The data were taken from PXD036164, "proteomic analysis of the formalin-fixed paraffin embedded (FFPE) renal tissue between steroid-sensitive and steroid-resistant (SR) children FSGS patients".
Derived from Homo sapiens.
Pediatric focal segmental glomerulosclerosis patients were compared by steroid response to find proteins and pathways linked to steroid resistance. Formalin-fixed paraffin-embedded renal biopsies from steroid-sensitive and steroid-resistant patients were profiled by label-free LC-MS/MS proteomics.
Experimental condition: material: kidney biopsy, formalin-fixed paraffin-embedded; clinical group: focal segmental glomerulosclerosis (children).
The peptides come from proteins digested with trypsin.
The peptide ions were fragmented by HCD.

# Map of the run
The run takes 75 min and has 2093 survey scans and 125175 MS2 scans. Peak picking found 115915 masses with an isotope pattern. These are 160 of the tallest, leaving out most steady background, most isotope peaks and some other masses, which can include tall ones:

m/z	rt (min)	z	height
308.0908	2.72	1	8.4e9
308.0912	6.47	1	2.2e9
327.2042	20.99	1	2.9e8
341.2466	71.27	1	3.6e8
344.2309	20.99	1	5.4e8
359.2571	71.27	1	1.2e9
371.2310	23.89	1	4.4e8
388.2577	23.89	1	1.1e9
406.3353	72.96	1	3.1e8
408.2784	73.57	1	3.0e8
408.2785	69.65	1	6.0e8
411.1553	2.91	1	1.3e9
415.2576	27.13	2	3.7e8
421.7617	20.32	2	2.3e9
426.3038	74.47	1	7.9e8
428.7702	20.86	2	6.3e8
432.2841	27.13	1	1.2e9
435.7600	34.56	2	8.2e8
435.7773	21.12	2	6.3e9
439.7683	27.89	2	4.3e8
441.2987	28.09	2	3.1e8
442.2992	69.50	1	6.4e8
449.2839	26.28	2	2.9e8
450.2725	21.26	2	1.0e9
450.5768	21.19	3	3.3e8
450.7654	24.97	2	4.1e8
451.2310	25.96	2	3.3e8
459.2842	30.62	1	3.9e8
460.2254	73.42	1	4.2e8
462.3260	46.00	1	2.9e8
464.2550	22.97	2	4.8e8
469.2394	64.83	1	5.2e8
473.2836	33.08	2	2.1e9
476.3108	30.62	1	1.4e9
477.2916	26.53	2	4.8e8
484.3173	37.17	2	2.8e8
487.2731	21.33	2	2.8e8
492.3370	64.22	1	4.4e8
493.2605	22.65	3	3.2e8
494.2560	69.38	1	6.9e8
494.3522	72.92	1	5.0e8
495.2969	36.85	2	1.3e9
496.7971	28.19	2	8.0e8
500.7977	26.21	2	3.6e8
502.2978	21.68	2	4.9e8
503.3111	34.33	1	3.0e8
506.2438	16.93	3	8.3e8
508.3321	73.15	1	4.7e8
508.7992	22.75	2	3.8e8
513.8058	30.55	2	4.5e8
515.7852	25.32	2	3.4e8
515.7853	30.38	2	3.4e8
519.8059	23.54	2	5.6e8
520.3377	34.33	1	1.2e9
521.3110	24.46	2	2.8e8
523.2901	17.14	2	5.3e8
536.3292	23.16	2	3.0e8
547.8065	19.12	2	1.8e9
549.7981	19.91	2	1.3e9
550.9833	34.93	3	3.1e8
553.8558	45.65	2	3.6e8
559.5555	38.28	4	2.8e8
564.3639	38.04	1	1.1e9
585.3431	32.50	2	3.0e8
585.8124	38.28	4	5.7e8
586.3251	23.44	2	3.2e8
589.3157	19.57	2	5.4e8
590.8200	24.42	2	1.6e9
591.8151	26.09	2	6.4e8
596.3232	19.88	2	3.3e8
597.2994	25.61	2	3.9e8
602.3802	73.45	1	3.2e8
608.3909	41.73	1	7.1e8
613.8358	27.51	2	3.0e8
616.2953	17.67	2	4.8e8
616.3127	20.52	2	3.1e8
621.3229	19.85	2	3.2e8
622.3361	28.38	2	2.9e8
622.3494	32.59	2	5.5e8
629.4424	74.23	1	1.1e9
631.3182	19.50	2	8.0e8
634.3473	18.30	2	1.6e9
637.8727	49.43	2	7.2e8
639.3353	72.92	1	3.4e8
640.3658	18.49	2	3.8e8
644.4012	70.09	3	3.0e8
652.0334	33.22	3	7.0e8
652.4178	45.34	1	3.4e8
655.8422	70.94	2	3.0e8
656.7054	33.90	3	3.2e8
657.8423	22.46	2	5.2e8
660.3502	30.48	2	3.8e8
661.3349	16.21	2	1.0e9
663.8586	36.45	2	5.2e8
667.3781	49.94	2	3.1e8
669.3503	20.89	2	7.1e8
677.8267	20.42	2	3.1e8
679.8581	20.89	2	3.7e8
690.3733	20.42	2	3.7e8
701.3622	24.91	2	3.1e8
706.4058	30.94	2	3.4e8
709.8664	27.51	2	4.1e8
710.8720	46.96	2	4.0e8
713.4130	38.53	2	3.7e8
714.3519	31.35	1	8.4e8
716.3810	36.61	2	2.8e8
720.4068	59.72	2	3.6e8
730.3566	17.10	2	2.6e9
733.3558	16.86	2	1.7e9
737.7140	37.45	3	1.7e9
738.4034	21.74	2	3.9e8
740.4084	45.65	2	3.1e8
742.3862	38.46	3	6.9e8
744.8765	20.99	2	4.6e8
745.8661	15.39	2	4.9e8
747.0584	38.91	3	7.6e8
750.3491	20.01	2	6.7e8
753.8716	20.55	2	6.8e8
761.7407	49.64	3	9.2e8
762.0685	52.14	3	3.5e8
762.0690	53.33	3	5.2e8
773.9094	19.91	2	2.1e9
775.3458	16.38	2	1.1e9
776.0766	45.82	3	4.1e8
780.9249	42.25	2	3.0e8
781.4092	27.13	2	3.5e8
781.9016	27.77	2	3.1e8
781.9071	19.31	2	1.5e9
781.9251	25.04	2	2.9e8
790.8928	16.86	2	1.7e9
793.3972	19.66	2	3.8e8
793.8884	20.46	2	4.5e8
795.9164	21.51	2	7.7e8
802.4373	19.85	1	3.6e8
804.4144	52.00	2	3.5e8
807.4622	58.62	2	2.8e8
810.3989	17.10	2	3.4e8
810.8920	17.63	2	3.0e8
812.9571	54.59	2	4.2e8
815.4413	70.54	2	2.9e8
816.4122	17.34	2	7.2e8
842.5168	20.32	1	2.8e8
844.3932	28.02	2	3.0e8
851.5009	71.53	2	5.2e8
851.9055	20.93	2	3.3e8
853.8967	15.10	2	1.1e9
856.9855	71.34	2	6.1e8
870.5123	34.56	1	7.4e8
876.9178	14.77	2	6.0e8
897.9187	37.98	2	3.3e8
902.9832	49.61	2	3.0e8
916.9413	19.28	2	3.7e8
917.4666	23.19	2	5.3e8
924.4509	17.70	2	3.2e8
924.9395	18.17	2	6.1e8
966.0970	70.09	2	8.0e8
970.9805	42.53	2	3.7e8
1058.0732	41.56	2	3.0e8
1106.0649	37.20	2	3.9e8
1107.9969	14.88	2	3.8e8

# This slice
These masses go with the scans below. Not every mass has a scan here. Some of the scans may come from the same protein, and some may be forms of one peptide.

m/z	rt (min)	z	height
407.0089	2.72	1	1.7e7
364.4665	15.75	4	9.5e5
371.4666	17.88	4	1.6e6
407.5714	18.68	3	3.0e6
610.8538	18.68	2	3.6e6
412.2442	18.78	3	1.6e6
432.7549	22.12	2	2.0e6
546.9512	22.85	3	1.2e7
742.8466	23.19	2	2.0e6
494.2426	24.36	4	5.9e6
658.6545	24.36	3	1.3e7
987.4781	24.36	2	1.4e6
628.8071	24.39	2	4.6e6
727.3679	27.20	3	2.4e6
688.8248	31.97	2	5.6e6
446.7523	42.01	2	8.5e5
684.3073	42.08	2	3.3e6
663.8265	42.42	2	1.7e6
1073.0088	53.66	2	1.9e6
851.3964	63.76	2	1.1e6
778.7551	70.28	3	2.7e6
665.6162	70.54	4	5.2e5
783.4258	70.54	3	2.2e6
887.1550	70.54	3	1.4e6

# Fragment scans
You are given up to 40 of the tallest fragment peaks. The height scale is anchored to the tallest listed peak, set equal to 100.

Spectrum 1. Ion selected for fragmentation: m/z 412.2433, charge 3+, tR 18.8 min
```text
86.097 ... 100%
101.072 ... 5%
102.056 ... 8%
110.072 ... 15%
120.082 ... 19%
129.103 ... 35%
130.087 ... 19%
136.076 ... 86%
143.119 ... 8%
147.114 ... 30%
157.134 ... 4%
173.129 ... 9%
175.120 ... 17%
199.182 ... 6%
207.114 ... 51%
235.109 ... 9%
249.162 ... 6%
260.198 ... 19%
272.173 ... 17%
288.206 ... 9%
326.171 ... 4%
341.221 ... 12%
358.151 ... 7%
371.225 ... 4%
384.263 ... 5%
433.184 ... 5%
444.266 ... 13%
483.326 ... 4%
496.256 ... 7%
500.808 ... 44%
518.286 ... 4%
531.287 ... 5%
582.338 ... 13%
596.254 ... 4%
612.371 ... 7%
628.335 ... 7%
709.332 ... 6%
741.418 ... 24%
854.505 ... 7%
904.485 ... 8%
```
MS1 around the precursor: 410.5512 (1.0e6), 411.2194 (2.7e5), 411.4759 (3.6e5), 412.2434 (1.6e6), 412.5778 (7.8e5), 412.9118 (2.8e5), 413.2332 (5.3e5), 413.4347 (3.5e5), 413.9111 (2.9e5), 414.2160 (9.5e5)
Explained peaks:
ion	m/z
y1	147.114
y2	260.198
y4	518.286
y7++	444.266
y8++	500.808
y9++	582.338
b2	235.109
y1-H2O	129.103
y1-NH3	130.087
a2	207.114
INK[Dimethyl] internal	384.263
imm(L/I)	86.097
imm(E)	102.056
imm(Y)	136.076
Assignment: AYINK[Dimethyl]VEELK - 0.85
From: Acyl-CoA-binding protein (DBI, P07108)

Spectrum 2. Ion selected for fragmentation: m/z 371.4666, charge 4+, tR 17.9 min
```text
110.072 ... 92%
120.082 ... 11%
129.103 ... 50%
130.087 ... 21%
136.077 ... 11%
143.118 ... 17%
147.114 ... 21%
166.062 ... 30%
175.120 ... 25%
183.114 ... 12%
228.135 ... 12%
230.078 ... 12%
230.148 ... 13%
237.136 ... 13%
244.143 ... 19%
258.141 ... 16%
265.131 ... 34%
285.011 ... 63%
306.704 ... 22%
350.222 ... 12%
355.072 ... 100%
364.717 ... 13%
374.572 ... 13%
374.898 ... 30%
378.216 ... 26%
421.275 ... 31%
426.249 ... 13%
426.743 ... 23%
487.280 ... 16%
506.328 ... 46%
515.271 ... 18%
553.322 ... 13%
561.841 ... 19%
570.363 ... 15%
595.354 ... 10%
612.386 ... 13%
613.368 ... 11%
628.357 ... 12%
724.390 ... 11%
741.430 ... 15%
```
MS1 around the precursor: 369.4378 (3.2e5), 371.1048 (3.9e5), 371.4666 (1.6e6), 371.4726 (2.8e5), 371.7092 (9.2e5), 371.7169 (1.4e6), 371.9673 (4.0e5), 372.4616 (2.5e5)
Explained peaks:
ion	m/z
y1	147.114
y5	628.357
y9++	553.322
b1	166.062
b2	265.131
b3	378.216
b4	515.271
b4++	258.141
y1-H2O	129.103
y1-NH3	130.087
y7-NH3++	426.743
b6-H2O	724.390
a2	237.136
a3	350.222
a4	487.280
imm(H)	110.072
Assignment: [Formyl]-HVLHVQLNRPNK - 0.80
From: Delta(3,5)-Delta(2,4)-dienoyl-CoA isomerase, mitochondrial (ECH1, Q13011), if the peptide is right

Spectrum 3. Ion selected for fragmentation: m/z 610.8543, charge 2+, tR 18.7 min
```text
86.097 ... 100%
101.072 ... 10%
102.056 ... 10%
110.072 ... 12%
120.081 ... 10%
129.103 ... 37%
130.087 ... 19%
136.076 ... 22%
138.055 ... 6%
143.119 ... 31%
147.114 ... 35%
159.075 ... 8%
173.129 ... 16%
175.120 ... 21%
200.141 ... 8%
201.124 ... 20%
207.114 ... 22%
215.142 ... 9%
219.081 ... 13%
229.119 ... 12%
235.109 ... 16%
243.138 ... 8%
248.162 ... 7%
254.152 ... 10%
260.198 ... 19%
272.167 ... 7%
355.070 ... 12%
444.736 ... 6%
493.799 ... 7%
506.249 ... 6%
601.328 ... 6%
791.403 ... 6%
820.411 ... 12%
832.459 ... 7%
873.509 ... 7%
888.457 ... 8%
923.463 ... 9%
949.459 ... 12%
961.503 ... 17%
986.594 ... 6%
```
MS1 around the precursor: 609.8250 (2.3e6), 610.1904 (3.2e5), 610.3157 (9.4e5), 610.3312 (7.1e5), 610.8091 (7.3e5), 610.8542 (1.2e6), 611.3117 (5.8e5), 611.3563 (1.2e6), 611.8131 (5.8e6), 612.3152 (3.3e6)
Compared with scan 1, this peptide measures about 14.01 Da lighter. Shared peaks include scan 1's b2, y1 and y2. Moved by the same mass, divided by the ion's charge: that scan's y8++ to 493.799.
Explained peaks:
ion	m/z
y1	147.114
y2	260.198
y7	873.509
y8	986.594
y8++	493.799
b2	235.109
b7	832.459
b8	961.503
y1-H2O	129.103
y1-NH3	130.087
a2	207.114
VE-CO internal	201.124
VE internal	229.119
imm(L/I)	86.097
imm(E)	102.056
imm(Y)	136.076
Assignment: AYINK[Methyl]VEELK - 0.65 / AYINKVE[Methyl]ELK - 0.20
The site of the modification is ambiguous.
From: Acyl-CoA-binding protein (DBI, P07108)

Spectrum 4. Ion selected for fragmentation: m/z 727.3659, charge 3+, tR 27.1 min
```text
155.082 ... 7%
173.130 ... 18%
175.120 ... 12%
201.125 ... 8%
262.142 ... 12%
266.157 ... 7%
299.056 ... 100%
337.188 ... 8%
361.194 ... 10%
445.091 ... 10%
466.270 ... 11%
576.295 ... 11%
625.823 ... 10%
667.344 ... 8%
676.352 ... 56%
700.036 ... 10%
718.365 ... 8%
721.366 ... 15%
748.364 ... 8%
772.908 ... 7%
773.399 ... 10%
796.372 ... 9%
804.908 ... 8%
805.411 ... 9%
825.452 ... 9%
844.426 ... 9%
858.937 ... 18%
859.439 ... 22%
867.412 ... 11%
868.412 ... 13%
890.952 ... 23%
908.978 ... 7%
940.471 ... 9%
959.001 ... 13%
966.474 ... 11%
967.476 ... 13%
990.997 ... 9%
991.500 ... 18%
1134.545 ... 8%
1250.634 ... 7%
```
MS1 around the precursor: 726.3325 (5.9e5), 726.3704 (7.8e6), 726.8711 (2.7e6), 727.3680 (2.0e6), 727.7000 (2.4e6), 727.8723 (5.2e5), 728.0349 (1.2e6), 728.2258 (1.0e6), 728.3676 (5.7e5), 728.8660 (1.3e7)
Explained peaks: no ion series assigned
Assignment: unknown

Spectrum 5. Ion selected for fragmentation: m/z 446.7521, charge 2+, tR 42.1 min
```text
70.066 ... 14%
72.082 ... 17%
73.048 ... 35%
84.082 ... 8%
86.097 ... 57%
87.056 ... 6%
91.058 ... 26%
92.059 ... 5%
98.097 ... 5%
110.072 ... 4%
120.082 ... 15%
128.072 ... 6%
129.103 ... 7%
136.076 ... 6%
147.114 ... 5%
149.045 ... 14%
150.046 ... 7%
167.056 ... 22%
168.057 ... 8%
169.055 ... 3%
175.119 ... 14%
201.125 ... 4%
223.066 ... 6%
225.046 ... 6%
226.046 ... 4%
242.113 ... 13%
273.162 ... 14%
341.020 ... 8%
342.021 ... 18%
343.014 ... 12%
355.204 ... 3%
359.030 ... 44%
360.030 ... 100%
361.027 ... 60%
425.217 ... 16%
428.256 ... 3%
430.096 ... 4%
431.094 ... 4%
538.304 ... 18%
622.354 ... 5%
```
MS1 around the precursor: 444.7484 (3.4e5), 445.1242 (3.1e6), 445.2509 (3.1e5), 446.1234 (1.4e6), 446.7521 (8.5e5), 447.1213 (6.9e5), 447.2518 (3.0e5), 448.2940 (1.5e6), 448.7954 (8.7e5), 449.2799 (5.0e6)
Explained peaks:
ion	m/z
y1	175.119
y3	425.217
y4	538.304
b1	128.072
b2	242.113
b3	355.204
imm(V)	72.082
imm(L/I)	86.097
imm(N)	87.056
imm(Y)	136.076
Assignment: [Formyl]-VNLLYSR - 0.55
From: Delta(3,5)-Delta(2,4)-dienoyl-CoA isomerase, mitochondrial (ECH1, Q13011), if the peptide is right

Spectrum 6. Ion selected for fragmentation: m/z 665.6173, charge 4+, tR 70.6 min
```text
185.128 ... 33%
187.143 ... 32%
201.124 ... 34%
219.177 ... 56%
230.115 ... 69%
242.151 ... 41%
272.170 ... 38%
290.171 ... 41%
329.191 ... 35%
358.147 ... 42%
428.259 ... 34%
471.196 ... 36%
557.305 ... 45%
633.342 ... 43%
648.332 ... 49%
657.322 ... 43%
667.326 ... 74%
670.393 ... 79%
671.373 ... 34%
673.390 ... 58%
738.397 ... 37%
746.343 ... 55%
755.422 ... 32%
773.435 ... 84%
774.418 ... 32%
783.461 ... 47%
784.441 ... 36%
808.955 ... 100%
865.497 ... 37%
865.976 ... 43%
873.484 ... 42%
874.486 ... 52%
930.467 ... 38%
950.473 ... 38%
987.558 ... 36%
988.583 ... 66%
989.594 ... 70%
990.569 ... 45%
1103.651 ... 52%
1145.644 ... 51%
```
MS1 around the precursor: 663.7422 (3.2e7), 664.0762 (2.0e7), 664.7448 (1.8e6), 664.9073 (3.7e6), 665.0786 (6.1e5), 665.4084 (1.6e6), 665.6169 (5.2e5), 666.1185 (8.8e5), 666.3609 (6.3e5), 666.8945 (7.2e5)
Explained peaks:
ion	m/z
y13++	673.390
y15++	773.435
y16++	808.955
y17++	865.497
b7	746.343
b9	930.467
b3-H2O	358.147
a2	201.124
Assignment: EVM[Oxidation]LDAALALAAEISSK[Methyl]SPVAVQSTK - 0.30
From: Delta(3,5)-Delta(2,4)-dienoyl-CoA isomerase, mitochondrial (ECH1, Q13011), if the peptide is right

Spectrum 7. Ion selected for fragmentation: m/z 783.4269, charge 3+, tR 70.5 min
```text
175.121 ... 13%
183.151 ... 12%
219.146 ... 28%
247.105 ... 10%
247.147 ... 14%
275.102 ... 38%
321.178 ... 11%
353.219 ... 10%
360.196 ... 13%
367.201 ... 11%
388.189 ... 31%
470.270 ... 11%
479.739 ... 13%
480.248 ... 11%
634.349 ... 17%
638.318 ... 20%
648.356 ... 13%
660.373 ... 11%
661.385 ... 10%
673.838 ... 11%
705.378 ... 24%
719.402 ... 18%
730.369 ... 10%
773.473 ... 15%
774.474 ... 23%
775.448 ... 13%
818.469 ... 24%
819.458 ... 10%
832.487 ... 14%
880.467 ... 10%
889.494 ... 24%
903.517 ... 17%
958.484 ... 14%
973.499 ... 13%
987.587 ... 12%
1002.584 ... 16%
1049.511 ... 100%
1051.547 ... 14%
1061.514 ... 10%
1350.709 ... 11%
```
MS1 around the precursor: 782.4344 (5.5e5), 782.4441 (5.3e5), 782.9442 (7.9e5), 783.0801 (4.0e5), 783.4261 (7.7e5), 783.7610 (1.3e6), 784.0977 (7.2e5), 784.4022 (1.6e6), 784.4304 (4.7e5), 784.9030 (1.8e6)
Explained peaks: no ion series assigned
Assignment: unassigned

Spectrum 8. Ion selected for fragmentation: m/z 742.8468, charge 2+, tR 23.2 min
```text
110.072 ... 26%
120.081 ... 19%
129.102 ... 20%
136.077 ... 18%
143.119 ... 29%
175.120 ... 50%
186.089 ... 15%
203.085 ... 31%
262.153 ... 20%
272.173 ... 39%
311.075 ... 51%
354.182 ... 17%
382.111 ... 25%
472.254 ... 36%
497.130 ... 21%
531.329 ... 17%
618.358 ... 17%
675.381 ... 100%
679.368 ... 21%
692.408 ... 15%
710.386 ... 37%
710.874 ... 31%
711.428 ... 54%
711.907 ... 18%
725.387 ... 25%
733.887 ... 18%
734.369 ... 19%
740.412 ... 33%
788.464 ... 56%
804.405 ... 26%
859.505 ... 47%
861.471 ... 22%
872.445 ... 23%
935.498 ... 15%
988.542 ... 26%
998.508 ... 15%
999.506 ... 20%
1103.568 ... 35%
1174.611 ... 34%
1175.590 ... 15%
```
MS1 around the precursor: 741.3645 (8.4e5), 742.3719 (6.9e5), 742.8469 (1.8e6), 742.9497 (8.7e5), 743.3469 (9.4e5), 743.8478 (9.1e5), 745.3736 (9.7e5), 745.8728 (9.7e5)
Explained peaks:
ion	m/z
y1	175.120
y2	262.153
y5	531.329
y6	618.358
y7	675.381
y8	788.464
y9	859.505
y10	988.542
y11	1103.568
y12	1174.611
b2	311.075
b3	382.111
Assignment: M[Oxidation]M[Dioxidation]ADEALGSGLVSR - 0.90
From: Delta(3,5)-Delta(2,4)-dienoyl-CoA isomerase, mitochondrial (ECH1, Q13011)

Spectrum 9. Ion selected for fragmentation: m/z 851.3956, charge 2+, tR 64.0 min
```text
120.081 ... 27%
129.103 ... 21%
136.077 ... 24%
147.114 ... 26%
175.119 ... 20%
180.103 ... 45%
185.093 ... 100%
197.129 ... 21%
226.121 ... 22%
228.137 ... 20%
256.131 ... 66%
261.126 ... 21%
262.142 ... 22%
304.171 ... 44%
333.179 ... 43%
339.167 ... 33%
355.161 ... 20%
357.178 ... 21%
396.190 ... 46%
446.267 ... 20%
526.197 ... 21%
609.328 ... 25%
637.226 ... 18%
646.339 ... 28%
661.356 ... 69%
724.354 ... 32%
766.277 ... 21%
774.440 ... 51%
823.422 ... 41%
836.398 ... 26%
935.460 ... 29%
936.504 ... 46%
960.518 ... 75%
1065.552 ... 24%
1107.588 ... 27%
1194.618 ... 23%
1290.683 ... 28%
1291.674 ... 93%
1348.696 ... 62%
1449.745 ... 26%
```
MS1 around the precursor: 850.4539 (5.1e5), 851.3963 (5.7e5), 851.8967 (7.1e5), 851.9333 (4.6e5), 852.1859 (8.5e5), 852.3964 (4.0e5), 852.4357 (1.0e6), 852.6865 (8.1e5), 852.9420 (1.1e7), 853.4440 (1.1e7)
Explained peaks:
ion	m/z
y1	147.114
y2	262.142
y3	333.179
y4	446.267
y5	609.328
y6	724.354
y7	823.422
y8	936.504
y9	1065.552
b2	261.126
b6	766.277
y1-H2O	129.103
b2-CH4SO	197.129
PQE internal	355.161
imm(Y)	136.077
Assignment: LM[Oxidation]C[Trioxidation]PQEIVDYIADK - 0.90
From: Acyl carrier protein, mitochondrial (NDUFAB1, O14561)

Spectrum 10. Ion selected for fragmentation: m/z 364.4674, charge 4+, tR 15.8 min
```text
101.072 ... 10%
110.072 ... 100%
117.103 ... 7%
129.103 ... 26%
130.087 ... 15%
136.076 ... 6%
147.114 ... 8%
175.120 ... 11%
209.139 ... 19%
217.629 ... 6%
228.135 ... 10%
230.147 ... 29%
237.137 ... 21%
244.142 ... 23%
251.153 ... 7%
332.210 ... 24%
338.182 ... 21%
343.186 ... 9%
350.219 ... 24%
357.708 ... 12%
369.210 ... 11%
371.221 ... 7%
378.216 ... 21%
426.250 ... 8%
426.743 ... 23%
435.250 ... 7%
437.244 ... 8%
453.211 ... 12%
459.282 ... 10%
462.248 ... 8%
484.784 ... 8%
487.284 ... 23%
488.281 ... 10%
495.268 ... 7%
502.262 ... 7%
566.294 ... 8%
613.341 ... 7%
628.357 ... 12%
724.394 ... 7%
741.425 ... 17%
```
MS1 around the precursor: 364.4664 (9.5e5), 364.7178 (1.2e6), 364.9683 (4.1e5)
Explained peaks:
ion	m/z
y1	147.114
y5	628.357
y6	741.425
y6++	371.221
y7++	435.250
y8++	484.784
y9+++	369.210
b2	237.137
b3	350.219
b4	487.284
b4++	244.142
b6++	357.708
y1-H2O	129.103
y1-NH3	130.087
y7-NH3++	426.743
b3-H2O	332.210
a2	209.139
a4	459.282
VQ internal	228.135
LH internal	251.153
imm(Q)	101.072
imm(H)	110.072
Assignment: HVLHVQLNRPNK - 0.99
From: Delta(3,5)-Delta(2,4)-dienoyl-CoA isomerase, mitochondrial (ECH1, Q13011)

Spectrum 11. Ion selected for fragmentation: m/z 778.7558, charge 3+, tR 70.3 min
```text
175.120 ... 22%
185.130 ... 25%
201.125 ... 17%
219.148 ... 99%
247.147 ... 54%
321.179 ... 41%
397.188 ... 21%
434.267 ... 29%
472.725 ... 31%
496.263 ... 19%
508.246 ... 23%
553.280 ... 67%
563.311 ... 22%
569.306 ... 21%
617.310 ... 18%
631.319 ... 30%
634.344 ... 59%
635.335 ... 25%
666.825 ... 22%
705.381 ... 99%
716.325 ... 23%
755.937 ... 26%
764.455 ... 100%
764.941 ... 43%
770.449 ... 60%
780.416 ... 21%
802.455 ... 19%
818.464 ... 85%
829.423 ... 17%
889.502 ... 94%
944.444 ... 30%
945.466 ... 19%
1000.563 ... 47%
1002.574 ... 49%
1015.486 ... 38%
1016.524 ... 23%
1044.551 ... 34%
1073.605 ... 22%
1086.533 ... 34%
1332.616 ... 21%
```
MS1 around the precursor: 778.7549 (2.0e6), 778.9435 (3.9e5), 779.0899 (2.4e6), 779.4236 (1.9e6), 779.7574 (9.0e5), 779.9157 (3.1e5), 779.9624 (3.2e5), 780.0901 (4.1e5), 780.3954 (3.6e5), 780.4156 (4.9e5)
Explained peaks:
ion	m/z
y3	321.179
y4	434.267
y5	563.311
y6	634.344
y7	705.381
y8	818.464
y9	889.502
y10	1002.574
y11	1073.605
y20++	1044.551
b2	247.147
b11++	631.319
b12++	666.825
y6-NH3	617.310
b5-H2O	569.306
b8-H2O	944.444
b8-H2O++	472.725
a2	219.148
AL internal	185.130
IS internal	201.125
Assignment: VFPDKEVM[Oxidation]LDAALALAAEISSK - 0.90
From: Delta(3,5)-Delta(2,4)-dienoyl-CoA isomerase, mitochondrial (ECH1, Q13011)

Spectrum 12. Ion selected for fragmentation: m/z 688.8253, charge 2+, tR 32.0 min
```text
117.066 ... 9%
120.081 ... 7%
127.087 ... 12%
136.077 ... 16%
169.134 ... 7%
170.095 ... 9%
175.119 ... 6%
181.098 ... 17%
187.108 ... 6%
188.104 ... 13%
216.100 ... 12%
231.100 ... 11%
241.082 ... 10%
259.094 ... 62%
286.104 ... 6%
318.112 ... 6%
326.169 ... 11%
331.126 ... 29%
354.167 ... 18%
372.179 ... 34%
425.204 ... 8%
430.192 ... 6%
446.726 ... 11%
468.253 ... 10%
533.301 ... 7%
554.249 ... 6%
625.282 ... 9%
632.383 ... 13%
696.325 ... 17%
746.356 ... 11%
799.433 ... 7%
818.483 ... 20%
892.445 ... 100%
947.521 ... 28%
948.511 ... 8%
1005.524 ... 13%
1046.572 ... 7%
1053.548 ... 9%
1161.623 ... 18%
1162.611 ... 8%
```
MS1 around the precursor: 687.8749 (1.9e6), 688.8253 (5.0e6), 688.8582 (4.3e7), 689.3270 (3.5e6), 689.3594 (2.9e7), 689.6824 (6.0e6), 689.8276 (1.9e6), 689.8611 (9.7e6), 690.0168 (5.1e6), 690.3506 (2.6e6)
Explained peaks:
ion	m/z
y9	1053.548
imm(F)	120.081
imm(Y)	136.077
Assignment: YC[Carbamidomethyl]AQDAFFQVK - 0.60
From: Delta(3,5)-Delta(2,4)-dienoyl-CoA isomerase, mitochondrial (ECH1, Q13011), if the peptide is right
Probably co-isolated: EEIIPVAAEYDK (2+, m/z 688.86): b2 259.094, b3 372.179, y3 425.204, y4 554.249, y5 625.282, y8 892.445, y9 1005.524

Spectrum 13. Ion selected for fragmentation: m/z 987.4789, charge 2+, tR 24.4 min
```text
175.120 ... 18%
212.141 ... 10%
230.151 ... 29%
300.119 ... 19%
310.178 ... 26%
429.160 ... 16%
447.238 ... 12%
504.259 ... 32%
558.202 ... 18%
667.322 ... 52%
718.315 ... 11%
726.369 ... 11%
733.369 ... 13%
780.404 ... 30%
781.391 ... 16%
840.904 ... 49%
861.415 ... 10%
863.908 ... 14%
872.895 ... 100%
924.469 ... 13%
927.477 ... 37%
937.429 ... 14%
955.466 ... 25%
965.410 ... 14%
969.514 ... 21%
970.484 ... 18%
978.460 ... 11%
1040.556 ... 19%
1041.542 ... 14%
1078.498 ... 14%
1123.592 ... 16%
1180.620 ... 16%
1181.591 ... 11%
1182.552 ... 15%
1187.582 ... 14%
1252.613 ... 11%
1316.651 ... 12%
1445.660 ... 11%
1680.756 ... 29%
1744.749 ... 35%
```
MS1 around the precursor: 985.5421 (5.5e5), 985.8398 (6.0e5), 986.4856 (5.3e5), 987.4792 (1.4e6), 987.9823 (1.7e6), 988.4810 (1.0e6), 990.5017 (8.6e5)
Explained peaks:
ion	m/z
y2	310.178
y3	447.238
y4	504.259
y5	667.322
y6	780.404
y7	927.477
y8	1040.556
y9	1187.582
y10	1316.651
y11	1445.660
y14++	872.895
b2	230.151
y9-CH4SO	1123.592
y14-CH4SO++	840.904
y14-H2O++	863.908
b2-H2O	212.141
p-H2O++	978.460
PSD internal	300.119
PSDE internal	429.160
Assignment: TKPSDEEM[Oxidation]LFIYGHYK - 0.99
From: Acyl-CoA-binding protein (DBI, P07108)

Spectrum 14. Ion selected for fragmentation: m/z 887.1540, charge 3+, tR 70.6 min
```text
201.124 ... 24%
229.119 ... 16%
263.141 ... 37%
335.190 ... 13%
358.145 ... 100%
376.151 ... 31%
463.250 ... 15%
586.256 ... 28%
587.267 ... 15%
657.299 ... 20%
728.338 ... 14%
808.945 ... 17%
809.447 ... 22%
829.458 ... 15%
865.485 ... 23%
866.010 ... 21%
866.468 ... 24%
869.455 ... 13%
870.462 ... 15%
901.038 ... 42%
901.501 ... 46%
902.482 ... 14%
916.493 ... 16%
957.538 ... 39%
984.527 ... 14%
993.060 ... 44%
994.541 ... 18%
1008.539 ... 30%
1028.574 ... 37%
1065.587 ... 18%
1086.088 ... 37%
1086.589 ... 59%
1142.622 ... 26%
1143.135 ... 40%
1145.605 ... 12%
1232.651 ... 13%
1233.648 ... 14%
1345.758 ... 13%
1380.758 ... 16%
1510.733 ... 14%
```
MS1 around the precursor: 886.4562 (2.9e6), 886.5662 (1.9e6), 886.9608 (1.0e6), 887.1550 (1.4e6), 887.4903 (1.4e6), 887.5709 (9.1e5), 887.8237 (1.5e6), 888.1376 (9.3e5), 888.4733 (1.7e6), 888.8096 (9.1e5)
Explained peaks:
ion	m/z
y3	335.190
y4	463.250
y8	829.458
y9	916.493
y12	1232.651
y13	1345.758
y16++	808.945
y17++	865.485
y19++	957.538
y20++	993.060
y21++	1028.574
y22++	1086.088
y23++	1142.622
b2	229.119
b3	376.151
b3-H2O	358.145
b5-H2O	586.256
b6-H2O	657.299
b7-H2O	728.338
a2	201.124
y16++ isotope	809.447
y22++ isotope	1086.589
y12 isotope	1233.648
Assignment: EVM[Oxidation]LDAALALAAEISSK[Methyl]SPVAVQSTK - 0.35
From: Delta(3,5)-Delta(2,4)-dienoyl-CoA isomerase, mitochondrial (ECH1, Q13011), if the peptide is right

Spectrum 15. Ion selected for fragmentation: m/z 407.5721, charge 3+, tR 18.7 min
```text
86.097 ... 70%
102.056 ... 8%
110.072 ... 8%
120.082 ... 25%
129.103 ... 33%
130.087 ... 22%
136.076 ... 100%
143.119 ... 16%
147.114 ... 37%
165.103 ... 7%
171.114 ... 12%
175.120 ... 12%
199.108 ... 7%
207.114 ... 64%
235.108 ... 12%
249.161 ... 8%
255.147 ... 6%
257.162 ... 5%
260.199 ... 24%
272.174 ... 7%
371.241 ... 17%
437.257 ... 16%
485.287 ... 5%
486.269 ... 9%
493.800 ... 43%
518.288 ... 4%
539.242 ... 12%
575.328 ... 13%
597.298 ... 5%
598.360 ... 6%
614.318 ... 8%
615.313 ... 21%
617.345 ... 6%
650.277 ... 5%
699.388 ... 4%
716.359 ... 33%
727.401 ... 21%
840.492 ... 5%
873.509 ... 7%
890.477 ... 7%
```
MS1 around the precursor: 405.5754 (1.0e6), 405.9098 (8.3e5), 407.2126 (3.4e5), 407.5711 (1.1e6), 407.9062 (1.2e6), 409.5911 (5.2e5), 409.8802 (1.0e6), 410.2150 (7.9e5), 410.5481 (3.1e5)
Compared with scan 1, the neutral mass is about 14.01 Da lighter. Recurring here: that scan's b2, y1, y2 and y4. Shifted by that mass, divided by the ion's charge: scan 1's y7++ to 437.257, y8++ to 493.800, y9++ to 575.328.
Explained peaks:
ion	m/z
y1	147.114
y2	260.199
y4	518.288
y5	617.345
y7	873.509
y7++	437.257
y8++	493.800
y9++	575.328
b2	235.108
y1-H2O	129.103
y1-NH3	130.087
y8-NH3++	485.287
a2	207.114
NK[Methyl] internal	257.162
imm(L/I)	86.097
imm(E)	102.056
imm(Y)	136.076
Assignment: AYINK[Methyl]VEELK - 0.85
From: Acyl-CoA-binding protein (DBI, P07108)

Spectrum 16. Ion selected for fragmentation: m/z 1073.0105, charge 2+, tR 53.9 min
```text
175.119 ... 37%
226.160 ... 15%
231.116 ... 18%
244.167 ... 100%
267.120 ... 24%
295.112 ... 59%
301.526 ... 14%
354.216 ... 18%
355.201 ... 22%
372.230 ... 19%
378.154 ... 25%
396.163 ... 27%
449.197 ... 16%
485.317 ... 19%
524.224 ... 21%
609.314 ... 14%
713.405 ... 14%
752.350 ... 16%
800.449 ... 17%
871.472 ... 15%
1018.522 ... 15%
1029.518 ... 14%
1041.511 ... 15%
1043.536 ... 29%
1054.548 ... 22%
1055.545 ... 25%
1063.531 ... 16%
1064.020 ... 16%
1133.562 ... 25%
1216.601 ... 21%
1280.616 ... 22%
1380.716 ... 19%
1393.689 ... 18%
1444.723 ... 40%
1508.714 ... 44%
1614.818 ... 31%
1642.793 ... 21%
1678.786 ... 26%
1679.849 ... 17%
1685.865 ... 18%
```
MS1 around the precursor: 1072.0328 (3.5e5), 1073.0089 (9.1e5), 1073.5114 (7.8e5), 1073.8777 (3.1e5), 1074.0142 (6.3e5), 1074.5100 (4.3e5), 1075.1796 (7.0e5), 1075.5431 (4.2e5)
Explained peaks:
ion	m/z
y2	244.167
y3	372.230
y4	485.317
y7	800.449
y8	871.472
y11	1280.616
y12	1393.689
y13	1508.714
y15	1678.786
b2	295.112
b3	396.163
b5	524.224
b7	752.350
y3-H2O	354.216
y3-NH3	355.201
b2-CH4SO	231.116
b3-H2O	378.154
b4-H2O	449.197
a2	267.120
p-H2O++	1064.020
Assignment: M[Oxidation]FTAGIDLMDM[Dioxidation]ASDILQPK - 0.55 / M[Oxidation]FTAGIDLM[Dioxidation]DMASDILQPK - 0.35
The site of the modification is ambiguous.
From: Delta(3,5)-Delta(2,4)-dienoyl-CoA isomerase, mitochondrial (ECH1, Q13011)

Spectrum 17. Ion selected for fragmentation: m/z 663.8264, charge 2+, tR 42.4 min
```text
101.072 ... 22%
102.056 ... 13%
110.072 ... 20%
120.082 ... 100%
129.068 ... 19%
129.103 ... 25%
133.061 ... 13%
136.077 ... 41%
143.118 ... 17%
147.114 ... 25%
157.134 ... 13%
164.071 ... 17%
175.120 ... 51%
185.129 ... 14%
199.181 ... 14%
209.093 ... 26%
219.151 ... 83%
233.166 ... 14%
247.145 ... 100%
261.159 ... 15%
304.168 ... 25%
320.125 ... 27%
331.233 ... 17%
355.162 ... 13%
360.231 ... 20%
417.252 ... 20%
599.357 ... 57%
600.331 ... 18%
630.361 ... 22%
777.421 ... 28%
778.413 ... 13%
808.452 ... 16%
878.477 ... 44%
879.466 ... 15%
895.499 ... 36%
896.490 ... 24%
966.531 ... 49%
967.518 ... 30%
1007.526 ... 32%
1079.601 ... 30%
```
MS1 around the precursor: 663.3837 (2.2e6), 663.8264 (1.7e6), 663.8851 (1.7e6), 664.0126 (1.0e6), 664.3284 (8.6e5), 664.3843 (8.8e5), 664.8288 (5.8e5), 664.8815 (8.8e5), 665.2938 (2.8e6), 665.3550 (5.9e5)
Explained peaks:
ion	m/z
y1	175.120
y2	304.168
y3	417.252
y5	630.361
y6	777.421
y7	878.477
y8	1007.526
b2	320.125
a1	164.071
imm(Q)	101.072
imm(E)	102.056
imm(F)	120.082
imm(Y)	136.077
Assignment: [Formyl]-YQETFNVIER - 0.90
From: Delta(3,5)-Delta(2,4)-dienoyl-CoA isomerase, mitochondrial (ECH1, Q13011)

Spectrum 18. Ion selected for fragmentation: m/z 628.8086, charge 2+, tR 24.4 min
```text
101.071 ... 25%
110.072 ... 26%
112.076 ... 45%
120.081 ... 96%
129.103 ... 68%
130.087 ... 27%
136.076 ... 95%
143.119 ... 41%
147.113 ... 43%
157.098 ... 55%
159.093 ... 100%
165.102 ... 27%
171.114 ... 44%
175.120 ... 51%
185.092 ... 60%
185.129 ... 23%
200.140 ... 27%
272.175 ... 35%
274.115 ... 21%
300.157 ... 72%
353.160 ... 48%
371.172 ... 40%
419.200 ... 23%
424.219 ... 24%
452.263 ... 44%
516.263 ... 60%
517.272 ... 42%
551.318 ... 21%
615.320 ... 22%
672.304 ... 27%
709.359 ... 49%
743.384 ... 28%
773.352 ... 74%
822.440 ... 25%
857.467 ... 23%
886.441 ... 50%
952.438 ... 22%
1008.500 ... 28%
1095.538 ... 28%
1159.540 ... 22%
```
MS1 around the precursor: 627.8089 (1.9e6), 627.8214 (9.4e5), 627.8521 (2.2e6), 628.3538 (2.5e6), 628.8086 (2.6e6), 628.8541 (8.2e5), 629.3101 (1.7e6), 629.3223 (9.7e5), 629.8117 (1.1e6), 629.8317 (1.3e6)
Explained peaks:
ion	m/z
y1	147.113
y4	424.219
y6	672.304
y7	773.352
y8	886.441
y10	1159.540
b2	185.092
b3	371.172
y1-H2O	129.103
y1-NH3	130.087
y8-CH4SO	822.440
b3-H2O	353.160
a2	157.098
imm(Y)	136.076
imm(W)	159.093
Assignment: PSWITTM[Oxidation]YGGK - 0.99
From: Lysosomal Pro-X carboxypeptidase (PRCP, P42785)

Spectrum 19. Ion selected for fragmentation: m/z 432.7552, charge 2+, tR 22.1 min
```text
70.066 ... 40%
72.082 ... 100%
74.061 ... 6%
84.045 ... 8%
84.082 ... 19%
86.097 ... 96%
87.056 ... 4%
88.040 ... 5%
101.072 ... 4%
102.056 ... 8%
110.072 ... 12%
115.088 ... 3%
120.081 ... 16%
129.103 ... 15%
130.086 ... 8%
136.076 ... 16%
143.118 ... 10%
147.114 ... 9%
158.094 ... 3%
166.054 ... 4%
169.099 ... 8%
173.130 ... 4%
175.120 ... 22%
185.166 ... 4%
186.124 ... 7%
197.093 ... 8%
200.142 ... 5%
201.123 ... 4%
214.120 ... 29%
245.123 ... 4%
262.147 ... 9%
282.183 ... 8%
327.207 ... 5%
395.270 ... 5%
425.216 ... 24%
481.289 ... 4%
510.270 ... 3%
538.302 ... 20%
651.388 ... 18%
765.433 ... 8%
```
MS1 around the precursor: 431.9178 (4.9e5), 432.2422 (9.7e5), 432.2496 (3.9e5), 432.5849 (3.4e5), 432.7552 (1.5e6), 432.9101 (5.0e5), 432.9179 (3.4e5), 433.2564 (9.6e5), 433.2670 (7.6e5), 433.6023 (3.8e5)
Explained peaks:
ion	m/z
y1	175.120
y2	262.147
y3	425.216
y4	538.302
y5	651.388
y6	765.433
b2	214.120
b3	327.207
y1-NH3	158.094
y2-NH3	245.123
b2-NH3	197.093
a2	186.124
imm(V)	72.082
imm(L/I)	86.097
imm(N)	87.056
imm(Y)	136.076
Assignment: VNLLYSR - 0.99
From: Delta(3,5)-Delta(2,4)-dienoyl-CoA isomerase, mitochondrial (ECH1, Q13011)

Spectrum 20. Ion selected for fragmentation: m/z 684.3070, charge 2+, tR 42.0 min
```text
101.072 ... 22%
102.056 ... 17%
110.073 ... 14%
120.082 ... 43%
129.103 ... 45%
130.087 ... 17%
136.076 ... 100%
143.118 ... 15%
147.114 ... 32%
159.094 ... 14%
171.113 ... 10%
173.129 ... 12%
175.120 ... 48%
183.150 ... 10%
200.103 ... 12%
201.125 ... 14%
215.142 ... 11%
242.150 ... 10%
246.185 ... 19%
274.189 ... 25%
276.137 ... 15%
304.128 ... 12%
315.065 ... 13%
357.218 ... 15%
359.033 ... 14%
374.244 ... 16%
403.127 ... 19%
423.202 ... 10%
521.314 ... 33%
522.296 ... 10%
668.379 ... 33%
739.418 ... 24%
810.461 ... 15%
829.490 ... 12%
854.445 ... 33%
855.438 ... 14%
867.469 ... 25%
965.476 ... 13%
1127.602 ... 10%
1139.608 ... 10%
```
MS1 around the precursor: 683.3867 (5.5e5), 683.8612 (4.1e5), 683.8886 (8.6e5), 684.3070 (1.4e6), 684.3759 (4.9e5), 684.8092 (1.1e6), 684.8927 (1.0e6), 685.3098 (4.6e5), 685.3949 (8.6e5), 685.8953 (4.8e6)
Explained peaks:
ion	m/z
y1	147.114
y2	246.185
y3	374.244
y4	521.314
y5	668.379
y6	739.418
y7	854.445
b2	315.065
y1-H2O	129.103
y1-NH3	130.087
y3-NH3	357.218
y8-NH3	965.476
AQ internal	200.103
FQ internal	276.137
FFQ internal	423.202
imm(Q)	101.072
imm(F)	120.082
imm(Y)	136.076
Assignment: YC[Trioxidation]AQDAFFQVK - 0.90
From: Delta(3,5)-Delta(2,4)-dienoyl-CoA isomerase, mitochondrial (ECH1, Q13011)

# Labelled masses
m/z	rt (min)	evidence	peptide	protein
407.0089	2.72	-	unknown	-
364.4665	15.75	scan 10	HVLHVQLNRPNK	ECH1
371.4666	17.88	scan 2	[Formyl]-HVLHVQLNRPNK (uncertain)	ECH1, if the peptide is right
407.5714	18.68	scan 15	AYINK[Methyl]VEELK	DBI
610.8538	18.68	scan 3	AYINK[Methyl]VEELK (site uncertain)	DBI
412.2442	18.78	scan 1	AYINK[Dimethyl]VEELK	DBI
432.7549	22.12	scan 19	VNLLYSR	ECH1
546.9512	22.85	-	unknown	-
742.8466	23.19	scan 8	M[Oxidation]M[Dioxidation]ADEALGSGLVSR	ECH1
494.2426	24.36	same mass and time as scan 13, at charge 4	TKPSDEEM[Oxidation]LFIYGHYK	DBI
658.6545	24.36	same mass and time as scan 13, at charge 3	TKPSDEEM[Oxidation]LFIYGHYK	DBI
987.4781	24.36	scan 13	TKPSDEEM[Oxidation]LFIYGHYK	DBI
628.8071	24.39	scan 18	PSWITTM[Oxidation]YGGK	PRCP
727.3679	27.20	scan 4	unknown	-
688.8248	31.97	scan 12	YC[Carbamidomethyl]AQDAFFQVK (uncertain)	ECH1, if the peptide is right
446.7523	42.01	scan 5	[Formyl]-VNLLYSR (uncertain)	ECH1, if the peptide is right
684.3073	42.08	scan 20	YC[Trioxidation]AQDAFFQVK	ECH1
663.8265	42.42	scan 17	[Formyl]-YQETFNVIER	ECH1
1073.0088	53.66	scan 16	M[Oxidation]FTAGIDLMDM[Dioxidation]ASDILQPK (site uncertain)	ECH1
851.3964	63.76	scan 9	LM[Oxidation]C[Trioxidation]PQEIVDYIADK	NDUFAB1
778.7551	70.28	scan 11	VFPDKEVM[Oxidation]LDAALALAAEISSK	ECH1
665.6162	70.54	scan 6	EVM[Oxidation]LDAALALAAEISSK[Methyl]SPVAVQSTK (only a guess)	ECH1, if the peptide is right
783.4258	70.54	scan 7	unknown	-
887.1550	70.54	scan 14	EVM[Oxidation]LDAALALAAEISSK[Methyl]SPVAVQSTK (only a guess)	ECH1, if the peptide is right

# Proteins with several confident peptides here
- Scans 1, 3, 13 and 15: 2 peptides of Acyl-CoA-binding protein (DBI, P07108). These scans cover residues 18-33 and 73-82 of its 87 residues.
- Scans 8, 10, 11, 16, 17, 19 and 20: 7 peptides of Delta(3,5)-Delta(2,4)-dienoyl-CoA isomerase, mitochondrial (ECH1, Q13011). These scans cover residues 66-77, 113-131, 149-158, 186-196, 232-267 and 277-283 of its 328 residues. Scans 2, 5, 6, 12 and 14 may belong here too.